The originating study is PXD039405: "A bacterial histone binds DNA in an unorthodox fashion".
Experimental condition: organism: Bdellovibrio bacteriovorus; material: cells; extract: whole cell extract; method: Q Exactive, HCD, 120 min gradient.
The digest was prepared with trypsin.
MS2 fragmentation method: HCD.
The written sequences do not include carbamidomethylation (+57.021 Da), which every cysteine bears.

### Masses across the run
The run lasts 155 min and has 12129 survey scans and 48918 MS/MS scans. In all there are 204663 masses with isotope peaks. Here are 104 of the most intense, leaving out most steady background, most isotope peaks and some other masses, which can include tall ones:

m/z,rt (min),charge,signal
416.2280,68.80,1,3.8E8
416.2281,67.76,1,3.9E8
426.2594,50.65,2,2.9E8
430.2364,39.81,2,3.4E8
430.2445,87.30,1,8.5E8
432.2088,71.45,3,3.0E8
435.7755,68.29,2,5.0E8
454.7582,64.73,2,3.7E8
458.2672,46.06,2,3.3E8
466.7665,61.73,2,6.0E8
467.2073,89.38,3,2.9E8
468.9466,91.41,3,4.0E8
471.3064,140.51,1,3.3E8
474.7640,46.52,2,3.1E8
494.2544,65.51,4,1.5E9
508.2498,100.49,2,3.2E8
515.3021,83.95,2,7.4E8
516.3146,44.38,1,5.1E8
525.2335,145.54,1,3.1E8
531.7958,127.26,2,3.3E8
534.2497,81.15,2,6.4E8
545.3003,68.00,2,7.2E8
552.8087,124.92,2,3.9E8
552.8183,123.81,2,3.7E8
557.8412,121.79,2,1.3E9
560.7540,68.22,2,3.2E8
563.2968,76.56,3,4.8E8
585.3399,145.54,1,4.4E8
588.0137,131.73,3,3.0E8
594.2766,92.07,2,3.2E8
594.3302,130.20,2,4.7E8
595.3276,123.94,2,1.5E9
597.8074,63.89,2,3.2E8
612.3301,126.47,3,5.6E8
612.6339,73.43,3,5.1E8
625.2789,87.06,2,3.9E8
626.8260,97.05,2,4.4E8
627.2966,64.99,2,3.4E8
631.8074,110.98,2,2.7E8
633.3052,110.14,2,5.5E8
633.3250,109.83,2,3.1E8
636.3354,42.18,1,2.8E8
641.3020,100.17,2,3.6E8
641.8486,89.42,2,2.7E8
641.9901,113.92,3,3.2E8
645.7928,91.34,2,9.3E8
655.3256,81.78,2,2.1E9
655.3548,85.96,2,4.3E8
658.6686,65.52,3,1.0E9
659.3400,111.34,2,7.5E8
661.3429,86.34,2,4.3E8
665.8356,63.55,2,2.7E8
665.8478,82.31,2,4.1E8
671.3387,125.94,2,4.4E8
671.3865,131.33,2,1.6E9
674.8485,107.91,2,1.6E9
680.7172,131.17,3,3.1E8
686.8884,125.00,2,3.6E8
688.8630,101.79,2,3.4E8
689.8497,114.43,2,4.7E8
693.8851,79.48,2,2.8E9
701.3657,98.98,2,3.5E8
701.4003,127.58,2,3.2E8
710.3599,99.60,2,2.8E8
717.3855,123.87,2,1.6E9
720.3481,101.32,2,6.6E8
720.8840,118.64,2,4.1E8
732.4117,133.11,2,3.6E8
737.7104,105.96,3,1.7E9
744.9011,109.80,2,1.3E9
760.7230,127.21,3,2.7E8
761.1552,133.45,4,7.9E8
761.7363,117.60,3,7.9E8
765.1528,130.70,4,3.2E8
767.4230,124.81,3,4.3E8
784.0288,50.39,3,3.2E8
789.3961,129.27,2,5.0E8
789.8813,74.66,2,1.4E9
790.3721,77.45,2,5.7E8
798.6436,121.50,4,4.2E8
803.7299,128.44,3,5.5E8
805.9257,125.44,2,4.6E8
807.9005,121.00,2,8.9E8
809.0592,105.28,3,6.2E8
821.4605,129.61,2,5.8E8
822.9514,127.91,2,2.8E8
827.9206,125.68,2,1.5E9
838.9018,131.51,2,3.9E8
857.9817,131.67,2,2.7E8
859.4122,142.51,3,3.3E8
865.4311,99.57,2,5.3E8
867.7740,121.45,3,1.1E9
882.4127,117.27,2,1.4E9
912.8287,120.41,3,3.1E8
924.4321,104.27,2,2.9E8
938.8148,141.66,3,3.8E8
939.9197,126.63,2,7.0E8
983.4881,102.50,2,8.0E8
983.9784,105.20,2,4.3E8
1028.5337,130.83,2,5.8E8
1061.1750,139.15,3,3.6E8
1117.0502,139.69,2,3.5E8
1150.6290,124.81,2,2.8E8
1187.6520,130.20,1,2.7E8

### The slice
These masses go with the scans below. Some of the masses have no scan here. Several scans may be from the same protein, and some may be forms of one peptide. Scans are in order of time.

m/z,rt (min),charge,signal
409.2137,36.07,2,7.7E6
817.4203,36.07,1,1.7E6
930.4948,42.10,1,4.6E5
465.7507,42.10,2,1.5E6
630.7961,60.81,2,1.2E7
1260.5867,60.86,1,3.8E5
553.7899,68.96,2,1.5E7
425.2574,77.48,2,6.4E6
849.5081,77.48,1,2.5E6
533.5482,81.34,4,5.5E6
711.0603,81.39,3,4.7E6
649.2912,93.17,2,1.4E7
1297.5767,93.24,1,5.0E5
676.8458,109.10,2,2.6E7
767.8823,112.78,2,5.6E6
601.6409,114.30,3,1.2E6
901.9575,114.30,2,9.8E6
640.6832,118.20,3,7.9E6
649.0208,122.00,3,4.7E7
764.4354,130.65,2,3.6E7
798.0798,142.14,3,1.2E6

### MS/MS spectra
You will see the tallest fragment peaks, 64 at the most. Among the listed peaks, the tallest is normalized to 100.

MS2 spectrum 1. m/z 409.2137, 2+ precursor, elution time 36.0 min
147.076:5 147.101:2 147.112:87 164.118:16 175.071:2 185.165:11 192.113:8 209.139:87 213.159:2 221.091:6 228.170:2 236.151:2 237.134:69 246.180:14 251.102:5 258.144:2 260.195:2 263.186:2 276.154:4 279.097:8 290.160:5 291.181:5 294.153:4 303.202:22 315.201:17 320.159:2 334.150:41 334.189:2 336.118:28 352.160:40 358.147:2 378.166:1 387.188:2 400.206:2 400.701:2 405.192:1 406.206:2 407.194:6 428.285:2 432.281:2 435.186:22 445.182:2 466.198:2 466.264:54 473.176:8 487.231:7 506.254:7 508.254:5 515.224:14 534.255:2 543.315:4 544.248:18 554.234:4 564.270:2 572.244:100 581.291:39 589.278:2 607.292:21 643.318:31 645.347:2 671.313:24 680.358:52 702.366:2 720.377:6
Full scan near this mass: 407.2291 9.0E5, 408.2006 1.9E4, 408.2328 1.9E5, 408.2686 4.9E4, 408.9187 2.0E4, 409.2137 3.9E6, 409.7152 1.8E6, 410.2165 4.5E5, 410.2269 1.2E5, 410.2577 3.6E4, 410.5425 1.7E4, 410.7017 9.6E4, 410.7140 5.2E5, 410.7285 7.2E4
Peak annotations: y1 +K = 147.112, y2 +V = 246.180, y3 +G = 303.202, y4 +Y = 466.264, y5 +D = 581.291, y6 +V = 680.358, b2 +HV = 237.134, b3 +D = 352.160, b4 +Y = 515.224, b5 +G = 572.244, b6 +V = 671.313, y2-18 = 228.170, y5-17 = 564.270, b3-18 = 334.150, b5-18 = 554.234, a2 = 209.139, a4 = 487.231, a5 = 544.248, a6 = 643.318, precursor-18^2+ = 400.206, precursor-17^2+ = 400.701, internal YG = 221.091, internal DY-28 = 251.102, internal DY = 279.097, internal YGV = 320.159, internal DYG = 336.118, internal VDY = 378.166, internal VDYG = 435.186
What it could be:
1. HVDYGVK, 0.99
From: Uncharacterized conserved (Bd1075, Q6MNZ7)

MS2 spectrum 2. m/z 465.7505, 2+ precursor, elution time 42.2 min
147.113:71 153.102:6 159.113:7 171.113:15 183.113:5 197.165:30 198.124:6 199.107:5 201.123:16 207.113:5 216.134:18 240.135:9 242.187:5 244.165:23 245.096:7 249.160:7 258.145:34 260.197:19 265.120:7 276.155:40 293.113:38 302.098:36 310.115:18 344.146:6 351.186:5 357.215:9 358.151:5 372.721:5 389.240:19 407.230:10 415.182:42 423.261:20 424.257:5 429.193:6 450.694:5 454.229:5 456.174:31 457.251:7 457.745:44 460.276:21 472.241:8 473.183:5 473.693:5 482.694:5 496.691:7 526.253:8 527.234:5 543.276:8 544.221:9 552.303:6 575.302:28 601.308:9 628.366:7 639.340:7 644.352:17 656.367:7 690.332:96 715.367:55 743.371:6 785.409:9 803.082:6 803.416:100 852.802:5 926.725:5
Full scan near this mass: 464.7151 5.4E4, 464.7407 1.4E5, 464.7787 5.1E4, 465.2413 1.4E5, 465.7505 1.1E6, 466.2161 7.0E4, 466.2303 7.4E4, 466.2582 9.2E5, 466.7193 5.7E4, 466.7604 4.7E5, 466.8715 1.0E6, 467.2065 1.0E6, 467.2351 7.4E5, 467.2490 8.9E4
Peak annotations: y1 +K = 147.113, y2 +I = 260.197, y3 +Y = 423.261, y4 +E = 552.303, y5 +Y = 715.367, b2 +SK = 216.134, y2-18 = 242.187, b2-18 = 198.124, b2-17 = 199.107
What it could be:
1. SKYEYIK, 0.98
From: Uncharacterized conserved (Bd1075, Q6MNZ7)

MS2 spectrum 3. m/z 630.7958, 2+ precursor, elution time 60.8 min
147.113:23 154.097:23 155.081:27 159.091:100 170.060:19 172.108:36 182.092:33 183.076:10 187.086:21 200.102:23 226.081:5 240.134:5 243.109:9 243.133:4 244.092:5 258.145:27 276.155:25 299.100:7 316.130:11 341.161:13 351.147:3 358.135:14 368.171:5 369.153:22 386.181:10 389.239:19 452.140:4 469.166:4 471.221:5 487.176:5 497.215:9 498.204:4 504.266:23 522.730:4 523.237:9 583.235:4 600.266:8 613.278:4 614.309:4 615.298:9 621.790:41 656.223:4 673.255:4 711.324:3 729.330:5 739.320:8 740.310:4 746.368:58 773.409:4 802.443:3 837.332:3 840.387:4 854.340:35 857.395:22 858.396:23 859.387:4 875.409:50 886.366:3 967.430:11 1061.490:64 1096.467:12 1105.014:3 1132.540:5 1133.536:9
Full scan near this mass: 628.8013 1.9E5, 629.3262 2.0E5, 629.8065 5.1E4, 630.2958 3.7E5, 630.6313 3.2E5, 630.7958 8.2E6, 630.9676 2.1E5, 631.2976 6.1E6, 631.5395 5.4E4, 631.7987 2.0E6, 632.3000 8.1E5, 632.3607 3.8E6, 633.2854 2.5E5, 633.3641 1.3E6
Peak annotations: y1 +K = 147.113, y2 +E = 276.155, y3 +I = 389.239, y4 +D = 504.266, y6 +NQ = 746.368, y7 +E = 875.409, y8 +W = 1061.490, b2 +QA = 200.102, b3 +W = 386.181, y2-18 = 258.145, y5-18 = 614.309, y5-17 = 615.298, y7-18 = 857.395, y8-17^2+ = 522.730, b2-18 = 182.092, b2-17 = 183.076, b3-18 = 368.171, b3-17 = 369.153, b4-18 = 497.215, b4-17 = 498.204, b6-18 = 739.320, b7-18 = 854.340, b8-18 = 967.430, b9-18 = 1096.467, a2 = 172.108, precursor-18^2+ = 621.790, internal EN-18 = 226.081, internal NQ = 243.109, internal IE = 243.133, internal EN = 244.092, internal WE = 316.130, internal NQD = 358.135, internal NQDI = 471.221, internal ENQD = 487.176, Imm-W = 159.091, y7-18 iso1 = 858.396
What it could be:
1. QAWENQDIEK, 0.99
From: Uncharacterized conserved (Bd1075, Q6MNZ7)

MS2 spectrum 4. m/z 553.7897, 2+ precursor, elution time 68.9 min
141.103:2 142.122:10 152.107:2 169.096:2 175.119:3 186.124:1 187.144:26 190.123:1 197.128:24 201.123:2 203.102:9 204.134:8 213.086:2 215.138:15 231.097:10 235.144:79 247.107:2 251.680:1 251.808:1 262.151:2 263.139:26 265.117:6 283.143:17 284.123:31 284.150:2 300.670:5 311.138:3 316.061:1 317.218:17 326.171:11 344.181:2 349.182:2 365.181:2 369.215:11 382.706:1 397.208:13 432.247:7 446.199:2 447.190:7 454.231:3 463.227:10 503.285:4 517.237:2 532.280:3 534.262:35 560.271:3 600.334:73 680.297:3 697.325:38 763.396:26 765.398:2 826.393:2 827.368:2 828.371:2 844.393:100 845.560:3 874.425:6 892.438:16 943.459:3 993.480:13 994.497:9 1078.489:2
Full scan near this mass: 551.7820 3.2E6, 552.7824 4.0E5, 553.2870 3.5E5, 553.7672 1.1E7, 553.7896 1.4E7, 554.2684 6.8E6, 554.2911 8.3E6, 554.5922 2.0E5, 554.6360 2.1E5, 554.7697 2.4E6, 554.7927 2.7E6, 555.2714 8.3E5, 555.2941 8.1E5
Peak annotations: y2 +GK = 204.134, y3 +I = 317.218, y4 +D = 432.247, y5 +A = 503.285, y6 +P = 600.334, y6^2+ = 300.670, y7 +Y = 763.396, y8 +E = 892.438, y9 +T = 993.480, b2 +IT = 215.138, b3 +E = 344.181, y2-18 = 186.124, y8-18 = 874.425, b2-18 = 197.128, b3-18 = 326.171, a2 = 187.144, internal PAD = 284.123, internal PADI = 397.208, internal YPAD = 447.190, internal PADIG = 454.231
What it could be:
1. ITEYPADIGK, 0.99
From: Uncharacterized conserved (Bd1075, Q6MNZ7)
Likely interfering peptide: YVFYANSSR, charge 2, m/z 553.77; its peaks: y1 = 175.119, y2 = 262.151, b2 = 263.139, y3 = 349.182, y4 = 463.227, y5 = 534.262, y6 = 697.325, y7 = 844.393, y8 = 943.459

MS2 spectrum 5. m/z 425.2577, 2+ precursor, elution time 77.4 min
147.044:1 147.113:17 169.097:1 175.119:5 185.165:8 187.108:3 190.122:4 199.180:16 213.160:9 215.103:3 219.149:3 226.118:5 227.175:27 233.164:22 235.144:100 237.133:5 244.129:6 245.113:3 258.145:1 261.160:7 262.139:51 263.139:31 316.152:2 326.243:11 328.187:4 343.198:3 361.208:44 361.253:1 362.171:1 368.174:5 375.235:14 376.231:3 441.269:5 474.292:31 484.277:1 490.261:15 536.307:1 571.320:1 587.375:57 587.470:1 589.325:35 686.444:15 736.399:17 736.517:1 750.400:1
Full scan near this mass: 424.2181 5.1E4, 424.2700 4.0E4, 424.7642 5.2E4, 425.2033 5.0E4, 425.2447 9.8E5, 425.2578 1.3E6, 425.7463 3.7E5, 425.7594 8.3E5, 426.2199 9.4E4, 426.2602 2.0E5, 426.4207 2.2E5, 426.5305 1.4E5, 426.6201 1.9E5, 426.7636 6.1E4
Peak annotations: y1 +K = 147.113, y2 +D = 262.139, y3 +V = 361.208, y4 +L = 474.292, y5 +I = 587.375, y6 +V = 686.444, b2 +YV = 263.139, y2-18 = 244.129, y2-17 = 245.113, y3-18 = 343.198, a2 = 235.144, internal VI-28 = 185.165, internal VD-28 = 187.108, internal IL-28 = 199.180, internal VI = 213.160, internal VD = 215.103, internal IL = 227.175, internal VIL = 326.243, internal LVD = 328.187, internal ILVD = 441.269
What it could be:
1. YVILVDK, 0.99
From: Uncharacterized conserved (Bd1075, Q6MNZ7)

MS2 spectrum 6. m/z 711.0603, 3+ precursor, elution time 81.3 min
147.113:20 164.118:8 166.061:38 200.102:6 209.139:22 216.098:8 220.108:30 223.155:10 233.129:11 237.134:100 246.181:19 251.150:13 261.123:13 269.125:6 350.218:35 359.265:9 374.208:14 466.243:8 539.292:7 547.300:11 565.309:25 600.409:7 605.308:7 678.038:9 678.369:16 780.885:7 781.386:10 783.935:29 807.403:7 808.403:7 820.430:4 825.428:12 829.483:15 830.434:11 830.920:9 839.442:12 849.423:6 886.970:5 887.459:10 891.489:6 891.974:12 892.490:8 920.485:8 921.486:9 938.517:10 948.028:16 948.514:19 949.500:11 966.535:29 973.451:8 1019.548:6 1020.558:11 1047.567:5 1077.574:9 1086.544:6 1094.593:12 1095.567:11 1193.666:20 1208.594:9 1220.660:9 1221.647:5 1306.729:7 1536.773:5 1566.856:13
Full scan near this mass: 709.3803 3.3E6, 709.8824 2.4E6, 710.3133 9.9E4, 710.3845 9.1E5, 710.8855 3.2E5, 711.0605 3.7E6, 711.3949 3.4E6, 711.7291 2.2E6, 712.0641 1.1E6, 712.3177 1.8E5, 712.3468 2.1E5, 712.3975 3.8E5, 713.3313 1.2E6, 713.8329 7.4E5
Peak annotations: y1 +K = 147.113, y2 +V = 246.181, y3 +L = 359.265, y5 +QL = 600.409, y7 +ND = 829.483, y8 +H = 966.535, y9 +Q = 1094.593, y10 +V = 1193.666, y13 +PYI = 1566.856, y13^2+ = 783.935, y15^2+ +SQ = 891.489, y16^2+ +L = 948.028, y17^3+ +H = 678.038, b2 +VH = 237.134, b3 +L = 350.218, b5 +SQ = 565.309, b7 +PY = 825.428, b8 +I = 938.517, y8-17 = 949.500, y9-17 = 1077.574, y9-17^2+ = 539.292, y14-17^2+ = 839.442, b5-18 = 547.300, b7-17 = 808.403, b8-17 = 921.486, b9-17 = 1020.558, a2 = 209.139, internal SQ = 216.098, internal HL-28 = 223.155, internal PY-28 = 233.129, internal HL = 251.150, internal PY = 261.123, internal PYI = 374.208, internal HLSQ = 466.243, y17^3+ iso1 = 678.369
What it could be:
1. VHLSQPYIVQHNDQLLVK, 0.99
From: Uncharacterized conserved (Bd1075, Q6MNZ7)

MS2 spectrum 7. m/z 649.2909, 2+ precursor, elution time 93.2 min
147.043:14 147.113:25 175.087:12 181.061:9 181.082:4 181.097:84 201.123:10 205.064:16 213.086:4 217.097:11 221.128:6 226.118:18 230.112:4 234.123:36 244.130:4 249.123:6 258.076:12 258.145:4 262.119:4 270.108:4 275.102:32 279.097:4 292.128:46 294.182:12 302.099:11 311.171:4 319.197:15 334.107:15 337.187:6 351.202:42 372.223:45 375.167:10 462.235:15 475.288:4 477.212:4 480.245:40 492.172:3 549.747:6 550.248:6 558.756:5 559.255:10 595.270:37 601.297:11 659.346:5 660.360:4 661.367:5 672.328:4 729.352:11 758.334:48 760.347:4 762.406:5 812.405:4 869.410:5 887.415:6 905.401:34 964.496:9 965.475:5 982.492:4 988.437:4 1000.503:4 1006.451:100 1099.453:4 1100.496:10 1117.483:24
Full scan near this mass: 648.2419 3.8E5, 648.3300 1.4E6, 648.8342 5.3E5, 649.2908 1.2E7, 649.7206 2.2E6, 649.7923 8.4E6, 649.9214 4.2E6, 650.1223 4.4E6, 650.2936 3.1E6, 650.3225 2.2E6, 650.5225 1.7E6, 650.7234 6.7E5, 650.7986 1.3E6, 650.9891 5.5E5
Peak annotations: y1 +K = 147.113, y2 +F = 294.182, y3 +G = 351.202, y4 +E = 480.245, y5 +D = 595.270, y6 +Y = 758.334, y7 +F = 905.401, y8 +T = 1006.451, b2 +YQ = 292.128, y4-18 = 462.235, y8-18 = 988.437, y9-17 = 1117.483, y9-18^2+ = 558.756, b2-17 = 275.102, b3-18 = 375.167, internal TF-28 = 221.128, internal QT = 230.112, internal TF = 249.123, internal YD = 279.097, internal DEG = 302.099
What it could be:
1. YQTFYDEGFK, 0.99
From: Uncharacterized conserved (Bd1075, Q6MNZ7)

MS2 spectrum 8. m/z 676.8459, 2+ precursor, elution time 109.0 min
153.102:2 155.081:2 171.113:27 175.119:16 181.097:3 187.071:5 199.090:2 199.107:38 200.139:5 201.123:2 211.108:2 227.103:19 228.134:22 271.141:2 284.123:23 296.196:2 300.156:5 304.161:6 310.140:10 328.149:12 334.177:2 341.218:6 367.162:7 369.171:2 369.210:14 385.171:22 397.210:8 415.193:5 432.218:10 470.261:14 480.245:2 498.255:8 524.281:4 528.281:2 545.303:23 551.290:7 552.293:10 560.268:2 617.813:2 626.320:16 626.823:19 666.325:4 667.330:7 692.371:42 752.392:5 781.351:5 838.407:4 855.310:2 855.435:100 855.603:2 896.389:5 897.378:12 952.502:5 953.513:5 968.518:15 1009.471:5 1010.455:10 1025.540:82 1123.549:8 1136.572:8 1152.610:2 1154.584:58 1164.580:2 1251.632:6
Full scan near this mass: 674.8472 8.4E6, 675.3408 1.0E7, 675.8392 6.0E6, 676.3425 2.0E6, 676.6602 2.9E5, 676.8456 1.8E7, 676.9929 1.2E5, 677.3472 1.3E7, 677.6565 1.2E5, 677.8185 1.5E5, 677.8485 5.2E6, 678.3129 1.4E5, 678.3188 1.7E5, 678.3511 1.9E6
Peak annotations: y1 +R = 175.119, y2 +E = 304.161, y3 +Q = 432.218, y4 +L = 545.303, y5 +F = 692.371, y6 +Y = 855.435, y7 +I = 968.518, y8 +G = 1025.540, y9 +E = 1154.584, y10 +P = 1251.632, y10^2+ = 626.320, b2 +TP = 199.107, b3 +E = 328.149, b4 +G = 385.171, b5 +I = 498.255, y3-17 = 415.193, y4-17 = 528.281, y6-17 = 838.407, y9-18 = 1136.572, y10-17^2+ = 617.813, b2-18 = 181.097, b3-18 = 310.140, b4-18 = 367.162, b5-18 = 480.245, a2 = 171.113, a3 = 300.156, a5 = 470.261, internal EG = 187.071, internal PE = 227.103, internal PEG = 284.123, internal GIY = 334.177, internal PEGI = 397.210, internal PEGIY = 560.268, y10^2+ iso1 = 626.823
What it could be:
1. TPEGIYFLQER, 0.99
From: Uncharacterized conserved (Bd1075, Q6MNZ7)
Likely interfering peptide: QAAQSILDYVSR, charge 2, m/z 675.86; its peaks: b3 = 271.141, y4 = 524.281, y6 = 752.392, y8 = 952.502

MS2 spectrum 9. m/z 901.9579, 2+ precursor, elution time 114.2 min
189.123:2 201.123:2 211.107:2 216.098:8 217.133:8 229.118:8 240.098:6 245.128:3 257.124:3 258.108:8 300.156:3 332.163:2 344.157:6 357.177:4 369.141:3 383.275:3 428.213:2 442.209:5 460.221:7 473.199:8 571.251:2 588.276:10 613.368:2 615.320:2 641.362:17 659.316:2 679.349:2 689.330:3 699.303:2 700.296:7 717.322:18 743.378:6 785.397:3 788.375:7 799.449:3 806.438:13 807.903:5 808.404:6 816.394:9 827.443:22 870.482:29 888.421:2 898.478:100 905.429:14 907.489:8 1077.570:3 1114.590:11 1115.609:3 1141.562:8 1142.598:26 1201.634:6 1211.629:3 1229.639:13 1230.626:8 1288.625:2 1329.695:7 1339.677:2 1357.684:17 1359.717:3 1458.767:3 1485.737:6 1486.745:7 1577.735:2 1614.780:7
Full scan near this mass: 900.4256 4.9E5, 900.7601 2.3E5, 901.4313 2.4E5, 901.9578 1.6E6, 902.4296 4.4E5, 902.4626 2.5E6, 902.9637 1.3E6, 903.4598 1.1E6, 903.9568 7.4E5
Peak annotations: y2 +VA = 189.123, y8 = 905.429, b3 +IIR = 383.275, b5 +EE = 641.362, b6 +W = 827.443, b7 +A = 898.478, b9 +PF = 1142.598, b10 +S = 1229.639, b10^2+ = 615.320, b11 +Q = 1357.684, b11^2+ = 679.349, b12 +Q = 1485.737, b12^2+ = 743.378, b13 +E = 1614.780, b13^2+ = 807.903, y3-18 = 300.156, y4-18 = 428.213, y8-17 = 888.421, b10-18 = 1211.629, b11-18 = 1339.677, a5 = 613.368, a6 = 799.449, a7 = 870.482, a10 = 1201.634, a11 = 1329.695, internal EV-28 = 201.123, internal EV-18 = 211.107, internal SQ = 216.098, internal PF-28 = 217.133, internal EV = 229.118, internal QE-18 = 240.098, internal PF = 245.128, internal QQ = 257.124, internal QE = 258.108, internal PFS = 332.163, internal SQQ = 344.157, internal QEV = 357.177, internal PFSQ = 460.221, internal SQQE = 473.199, internal PFSQQ = 588.276, internal PFSQQE = 717.322, b13^2+ iso1 = 808.404, b12 iso1 = 1486.745
What it could be:
1. IIREEWAPFSQQEVA, 0.99
From: Uncharacterized conserved (Bd1075, Q6MNZ7)

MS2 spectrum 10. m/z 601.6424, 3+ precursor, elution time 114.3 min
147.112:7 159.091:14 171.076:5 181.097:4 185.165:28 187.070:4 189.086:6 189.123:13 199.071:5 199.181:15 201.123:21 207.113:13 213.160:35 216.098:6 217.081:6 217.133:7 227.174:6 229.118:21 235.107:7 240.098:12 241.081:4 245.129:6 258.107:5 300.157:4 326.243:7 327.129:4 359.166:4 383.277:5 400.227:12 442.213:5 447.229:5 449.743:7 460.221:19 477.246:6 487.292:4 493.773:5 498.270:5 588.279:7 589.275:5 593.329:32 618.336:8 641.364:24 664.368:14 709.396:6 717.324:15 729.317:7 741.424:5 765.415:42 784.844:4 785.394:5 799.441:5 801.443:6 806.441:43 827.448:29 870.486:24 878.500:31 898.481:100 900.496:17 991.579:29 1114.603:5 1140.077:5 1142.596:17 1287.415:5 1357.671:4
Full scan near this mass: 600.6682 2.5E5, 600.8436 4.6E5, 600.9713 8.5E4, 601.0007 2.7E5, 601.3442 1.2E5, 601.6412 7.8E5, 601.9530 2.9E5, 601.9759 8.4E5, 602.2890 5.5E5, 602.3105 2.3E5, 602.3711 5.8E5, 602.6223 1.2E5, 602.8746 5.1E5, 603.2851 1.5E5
Same neutral mass as scan 9, in a different charge state and at about the same time. Recurring here: that scan's b3, b5, b6, b7, b9 and y2.
Peak annotations: y2 +VA = 189.123, b2 +II = 227.174, b3 +R = 383.277, b5 +EE = 641.364, b6 +W = 827.448, b7 +A = 898.481, b7^2+ = 449.743, b8^2+ +P = 498.270, b9 +F = 1142.596, y3-18 = 300.157, a2 = 199.181, a7 = 870.486, a9 = 1114.603, internal PFSQ = 460.221, internal PFSQQ = 588.279, internal PFSQQE = 717.324, Imm-W = 159.091
What it could be:
1. IIREEWAPFSQQEVA, 0.99
From: Uncharacterized conserved (Bd1075, Q6MNZ7)

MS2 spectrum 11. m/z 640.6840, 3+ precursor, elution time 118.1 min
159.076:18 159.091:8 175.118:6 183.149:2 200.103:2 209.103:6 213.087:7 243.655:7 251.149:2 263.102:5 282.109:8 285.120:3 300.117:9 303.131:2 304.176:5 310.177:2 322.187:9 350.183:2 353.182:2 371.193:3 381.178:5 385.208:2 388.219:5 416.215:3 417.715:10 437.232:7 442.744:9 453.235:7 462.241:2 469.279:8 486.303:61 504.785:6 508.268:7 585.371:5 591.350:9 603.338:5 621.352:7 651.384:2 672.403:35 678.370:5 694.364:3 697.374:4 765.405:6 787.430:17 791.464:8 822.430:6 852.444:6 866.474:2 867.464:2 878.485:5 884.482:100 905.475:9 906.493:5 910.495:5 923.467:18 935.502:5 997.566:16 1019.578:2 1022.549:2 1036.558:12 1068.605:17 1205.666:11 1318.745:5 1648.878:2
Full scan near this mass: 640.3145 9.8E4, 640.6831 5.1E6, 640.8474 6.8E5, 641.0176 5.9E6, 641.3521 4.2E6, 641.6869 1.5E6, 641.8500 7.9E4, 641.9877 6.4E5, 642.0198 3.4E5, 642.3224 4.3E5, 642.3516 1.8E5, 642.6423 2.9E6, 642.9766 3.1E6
Peak annotations: y1 +R = 175.118, y4 +PLT = 486.303, y4^2+ = 243.655, y5 +V = 585.371, y6 +S = 672.403, y7 +D = 787.430, y8 +P = 884.482, y8^2+ = 442.744, y9 +I = 997.566, y10 +A = 1068.605, y11 +H = 1205.666, y11^2+ = 603.338, y12 +L = 1318.745, b2 +TG = 159.076, b4 +SG = 303.131, b5 +I = 416.215, b8 +WLH = 852.444, b9 +A = 923.467, b9^2+ = 462.241, b10 +I = 1036.558, y4-17 = 469.279, y8-18 = 866.474, y8-17 = 867.464, b4-18 = 285.120, b8-18^2+ = 417.715, b9-18^2+ = 453.235, a5 = 388.219, internal HA = 209.103, internal PD = 213.087, internal LH = 251.149, internal PDS-18 = 282.109, internal PDS = 300.117, internal LHA = 322.187, internal WLH = 437.232, internal WLHA = 508.268, Imm-W = 159.091
What it could be:
1. TGSGIWLHAIPDSVPLTR, 0.99
From: Uncharacterized conserved (Bd1075, Q6MNZ7)

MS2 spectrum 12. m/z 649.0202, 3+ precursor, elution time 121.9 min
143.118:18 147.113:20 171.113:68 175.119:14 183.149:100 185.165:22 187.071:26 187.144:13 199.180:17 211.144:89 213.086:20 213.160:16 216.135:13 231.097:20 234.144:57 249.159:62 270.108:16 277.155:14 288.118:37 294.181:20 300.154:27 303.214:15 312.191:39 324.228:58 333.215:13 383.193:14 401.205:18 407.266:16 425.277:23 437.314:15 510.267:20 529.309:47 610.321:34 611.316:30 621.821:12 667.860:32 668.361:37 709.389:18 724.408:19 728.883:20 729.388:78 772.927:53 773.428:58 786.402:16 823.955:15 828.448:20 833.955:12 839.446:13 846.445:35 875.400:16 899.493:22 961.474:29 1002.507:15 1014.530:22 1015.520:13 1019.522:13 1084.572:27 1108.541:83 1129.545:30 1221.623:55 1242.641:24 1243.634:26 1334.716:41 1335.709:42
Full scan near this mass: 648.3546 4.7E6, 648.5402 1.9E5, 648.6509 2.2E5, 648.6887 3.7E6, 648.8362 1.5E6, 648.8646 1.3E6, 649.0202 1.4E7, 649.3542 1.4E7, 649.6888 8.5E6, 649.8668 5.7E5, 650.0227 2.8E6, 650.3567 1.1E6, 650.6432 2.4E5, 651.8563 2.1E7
Peak annotations: y1 +K = 147.113, y2 +S = 234.144, y3 +V = 333.215, y5 +NY = 610.321, y6 +V = 709.389, y7 +H = 846.445, y8 +D = 961.474, y9 +F = 1108.541, y10 +I = 1221.623, y10^2+ = 611.316, y11 +L = 1334.716, y11^2+ = 667.860, y12^2+ +I = 724.408, y13^2+ +P = 772.927, b2 +LG = 171.113, b3 +E = 300.154, b4 +T = 401.205, b12^2+ = 668.361, y2-18 = 216.135, b4-18 = 383.193, a2 = 143.118, internal PI-28 = 183.149, internal GE = 187.071, internal PI = 211.144, internal ET-18 = 213.086, internal ET = 231.097, internal GET-18 = 270.108, internal GET = 288.118, internal TPI-18 = 294.181, internal TPI = 312.191, internal PIL = 324.228, internal TPIL = 425.277, internal PILI = 437.314, y13^2+ iso1 = 773.428, y11 iso1 = 1335.709
What it could be:
1. LGETPILIFDHVNYVSK, 0.99
From: Uncharacterized conserved (Bd1075, Q6MNZ7)

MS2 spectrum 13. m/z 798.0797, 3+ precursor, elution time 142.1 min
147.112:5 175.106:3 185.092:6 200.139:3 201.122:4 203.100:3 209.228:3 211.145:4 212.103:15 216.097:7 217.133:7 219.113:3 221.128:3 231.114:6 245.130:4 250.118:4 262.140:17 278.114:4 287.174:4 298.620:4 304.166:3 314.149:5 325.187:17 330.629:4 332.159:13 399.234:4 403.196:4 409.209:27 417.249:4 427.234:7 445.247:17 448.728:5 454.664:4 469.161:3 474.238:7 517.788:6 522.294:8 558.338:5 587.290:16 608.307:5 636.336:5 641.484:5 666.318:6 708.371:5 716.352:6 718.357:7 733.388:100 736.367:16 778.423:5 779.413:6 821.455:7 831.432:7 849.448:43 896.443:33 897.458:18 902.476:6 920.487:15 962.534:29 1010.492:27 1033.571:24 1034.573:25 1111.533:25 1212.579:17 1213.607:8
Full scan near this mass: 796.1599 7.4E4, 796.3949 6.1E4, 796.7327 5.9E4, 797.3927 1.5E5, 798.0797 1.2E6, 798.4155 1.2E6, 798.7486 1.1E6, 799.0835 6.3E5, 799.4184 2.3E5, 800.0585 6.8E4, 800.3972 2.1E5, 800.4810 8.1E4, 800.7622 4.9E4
Peak annotations: y1 +K = 147.112, y2 +D = 262.140, y3 +F = 409.209, y4 +L = 522.294, y5 +N = 636.336, y6 +P = 733.388, y7 +Y = 896.443, y7^2+ = 448.728, y8 +N = 1010.492, y9 +T = 1111.533, y10 +T = 1212.579, b2 +IP = 211.145, b4 +FS = 445.247, b5 +L = 558.338, b7 +YG = 778.423, b8 +A = 849.448, b9 +L = 962.534, b10 +A = 1033.571, y6-17 = 716.352, b4-18 = 427.234, b8-18 = 831.432, a4 = 417.249, a8 = 821.455, internal TT-28 = 175.106, internal TT-18 = 185.092, internal SL = 201.122, internal TT = 203.100, internal PN = 212.103, internal TN = 216.097, internal PF-28 = 217.133, internal AF = 219.113, internal PF = 245.130, internal NY-28 = 250.118, internal NY = 278.114, internal PFS-18 = 314.149, internal PNL = 325.187, internal PFS = 332.159, internal PFSLY = 608.307, b10 iso1 = 1034.573
What it could be:
1. IPFSLYGALAFTTNYPNLFDK, 0.99
From: Uncharacterized conserved (Bd1075, Q6MNZ7)

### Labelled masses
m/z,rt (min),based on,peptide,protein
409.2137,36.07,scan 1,HVDYGVK,Uncharacterized conserved (Q6MNZ7)
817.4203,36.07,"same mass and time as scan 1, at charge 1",HVDYGVK,Uncharacterized conserved (Q6MNZ7)
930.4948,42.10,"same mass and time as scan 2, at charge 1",SKYEYIK,Uncharacterized conserved (Q6MNZ7)
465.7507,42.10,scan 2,SKYEYIK,Uncharacterized conserved (Q6MNZ7)
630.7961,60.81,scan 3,QAWENQDIEK,Uncharacterized conserved (Q6MNZ7)
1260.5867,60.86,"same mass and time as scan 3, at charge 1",QAWENQDIEK,Uncharacterized conserved (Q6MNZ7)
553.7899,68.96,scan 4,ITEYPADIGK,Uncharacterized conserved (Q6MNZ7)
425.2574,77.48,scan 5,YVILVDK,Uncharacterized conserved (Q6MNZ7)
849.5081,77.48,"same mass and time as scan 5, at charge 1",YVILVDK,Uncharacterized conserved (Q6MNZ7)
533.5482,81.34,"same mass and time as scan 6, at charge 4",VHLSQPYIVQHNDQLLVK,Uncharacterized conserved (Q6MNZ7)
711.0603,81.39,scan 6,VHLSQPYIVQHNDQLLVK,Uncharacterized conserved (Q6MNZ7)
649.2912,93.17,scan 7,YQTFYDEGFK,Uncharacterized conserved (Q6MNZ7)
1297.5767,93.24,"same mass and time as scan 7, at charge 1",YQTFYDEGFK,Uncharacterized conserved (Q6MNZ7)
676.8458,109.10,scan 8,TPEGIYFLQER,Uncharacterized conserved (Q6MNZ7)
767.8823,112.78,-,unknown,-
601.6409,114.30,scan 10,IIREEWAPFSQQEVA,Uncharacterized conserved (Q6MNZ7)
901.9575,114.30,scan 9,IIREEWAPFSQQEVA,Uncharacterized conserved (Q6MNZ7)
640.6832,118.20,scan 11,TGSGIWLHAIPDSVPLTR,Uncharacterized conserved (Q6MNZ7)
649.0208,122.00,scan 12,LGETPILIFDHVNYVSK,Uncharacterized conserved (Q6MNZ7)
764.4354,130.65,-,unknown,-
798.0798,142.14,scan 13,IPFSLYGALAFTTNYPNLFDK,Uncharacterized conserved (Q6MNZ7)

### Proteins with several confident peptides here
- Scans 1, 2, 3, 4, 5, 6, 7, 8, 9, 10, 11, 12 and 13: 12 peptides of Uncharacterized conserved (Bd1075, Q6MNZ7). These scans cover residues 50-56, 74-83, 96-106, 112-132, 137-154, 176-192, 211-230, 248-272, 282-288 and 301-315 of its 332 residues.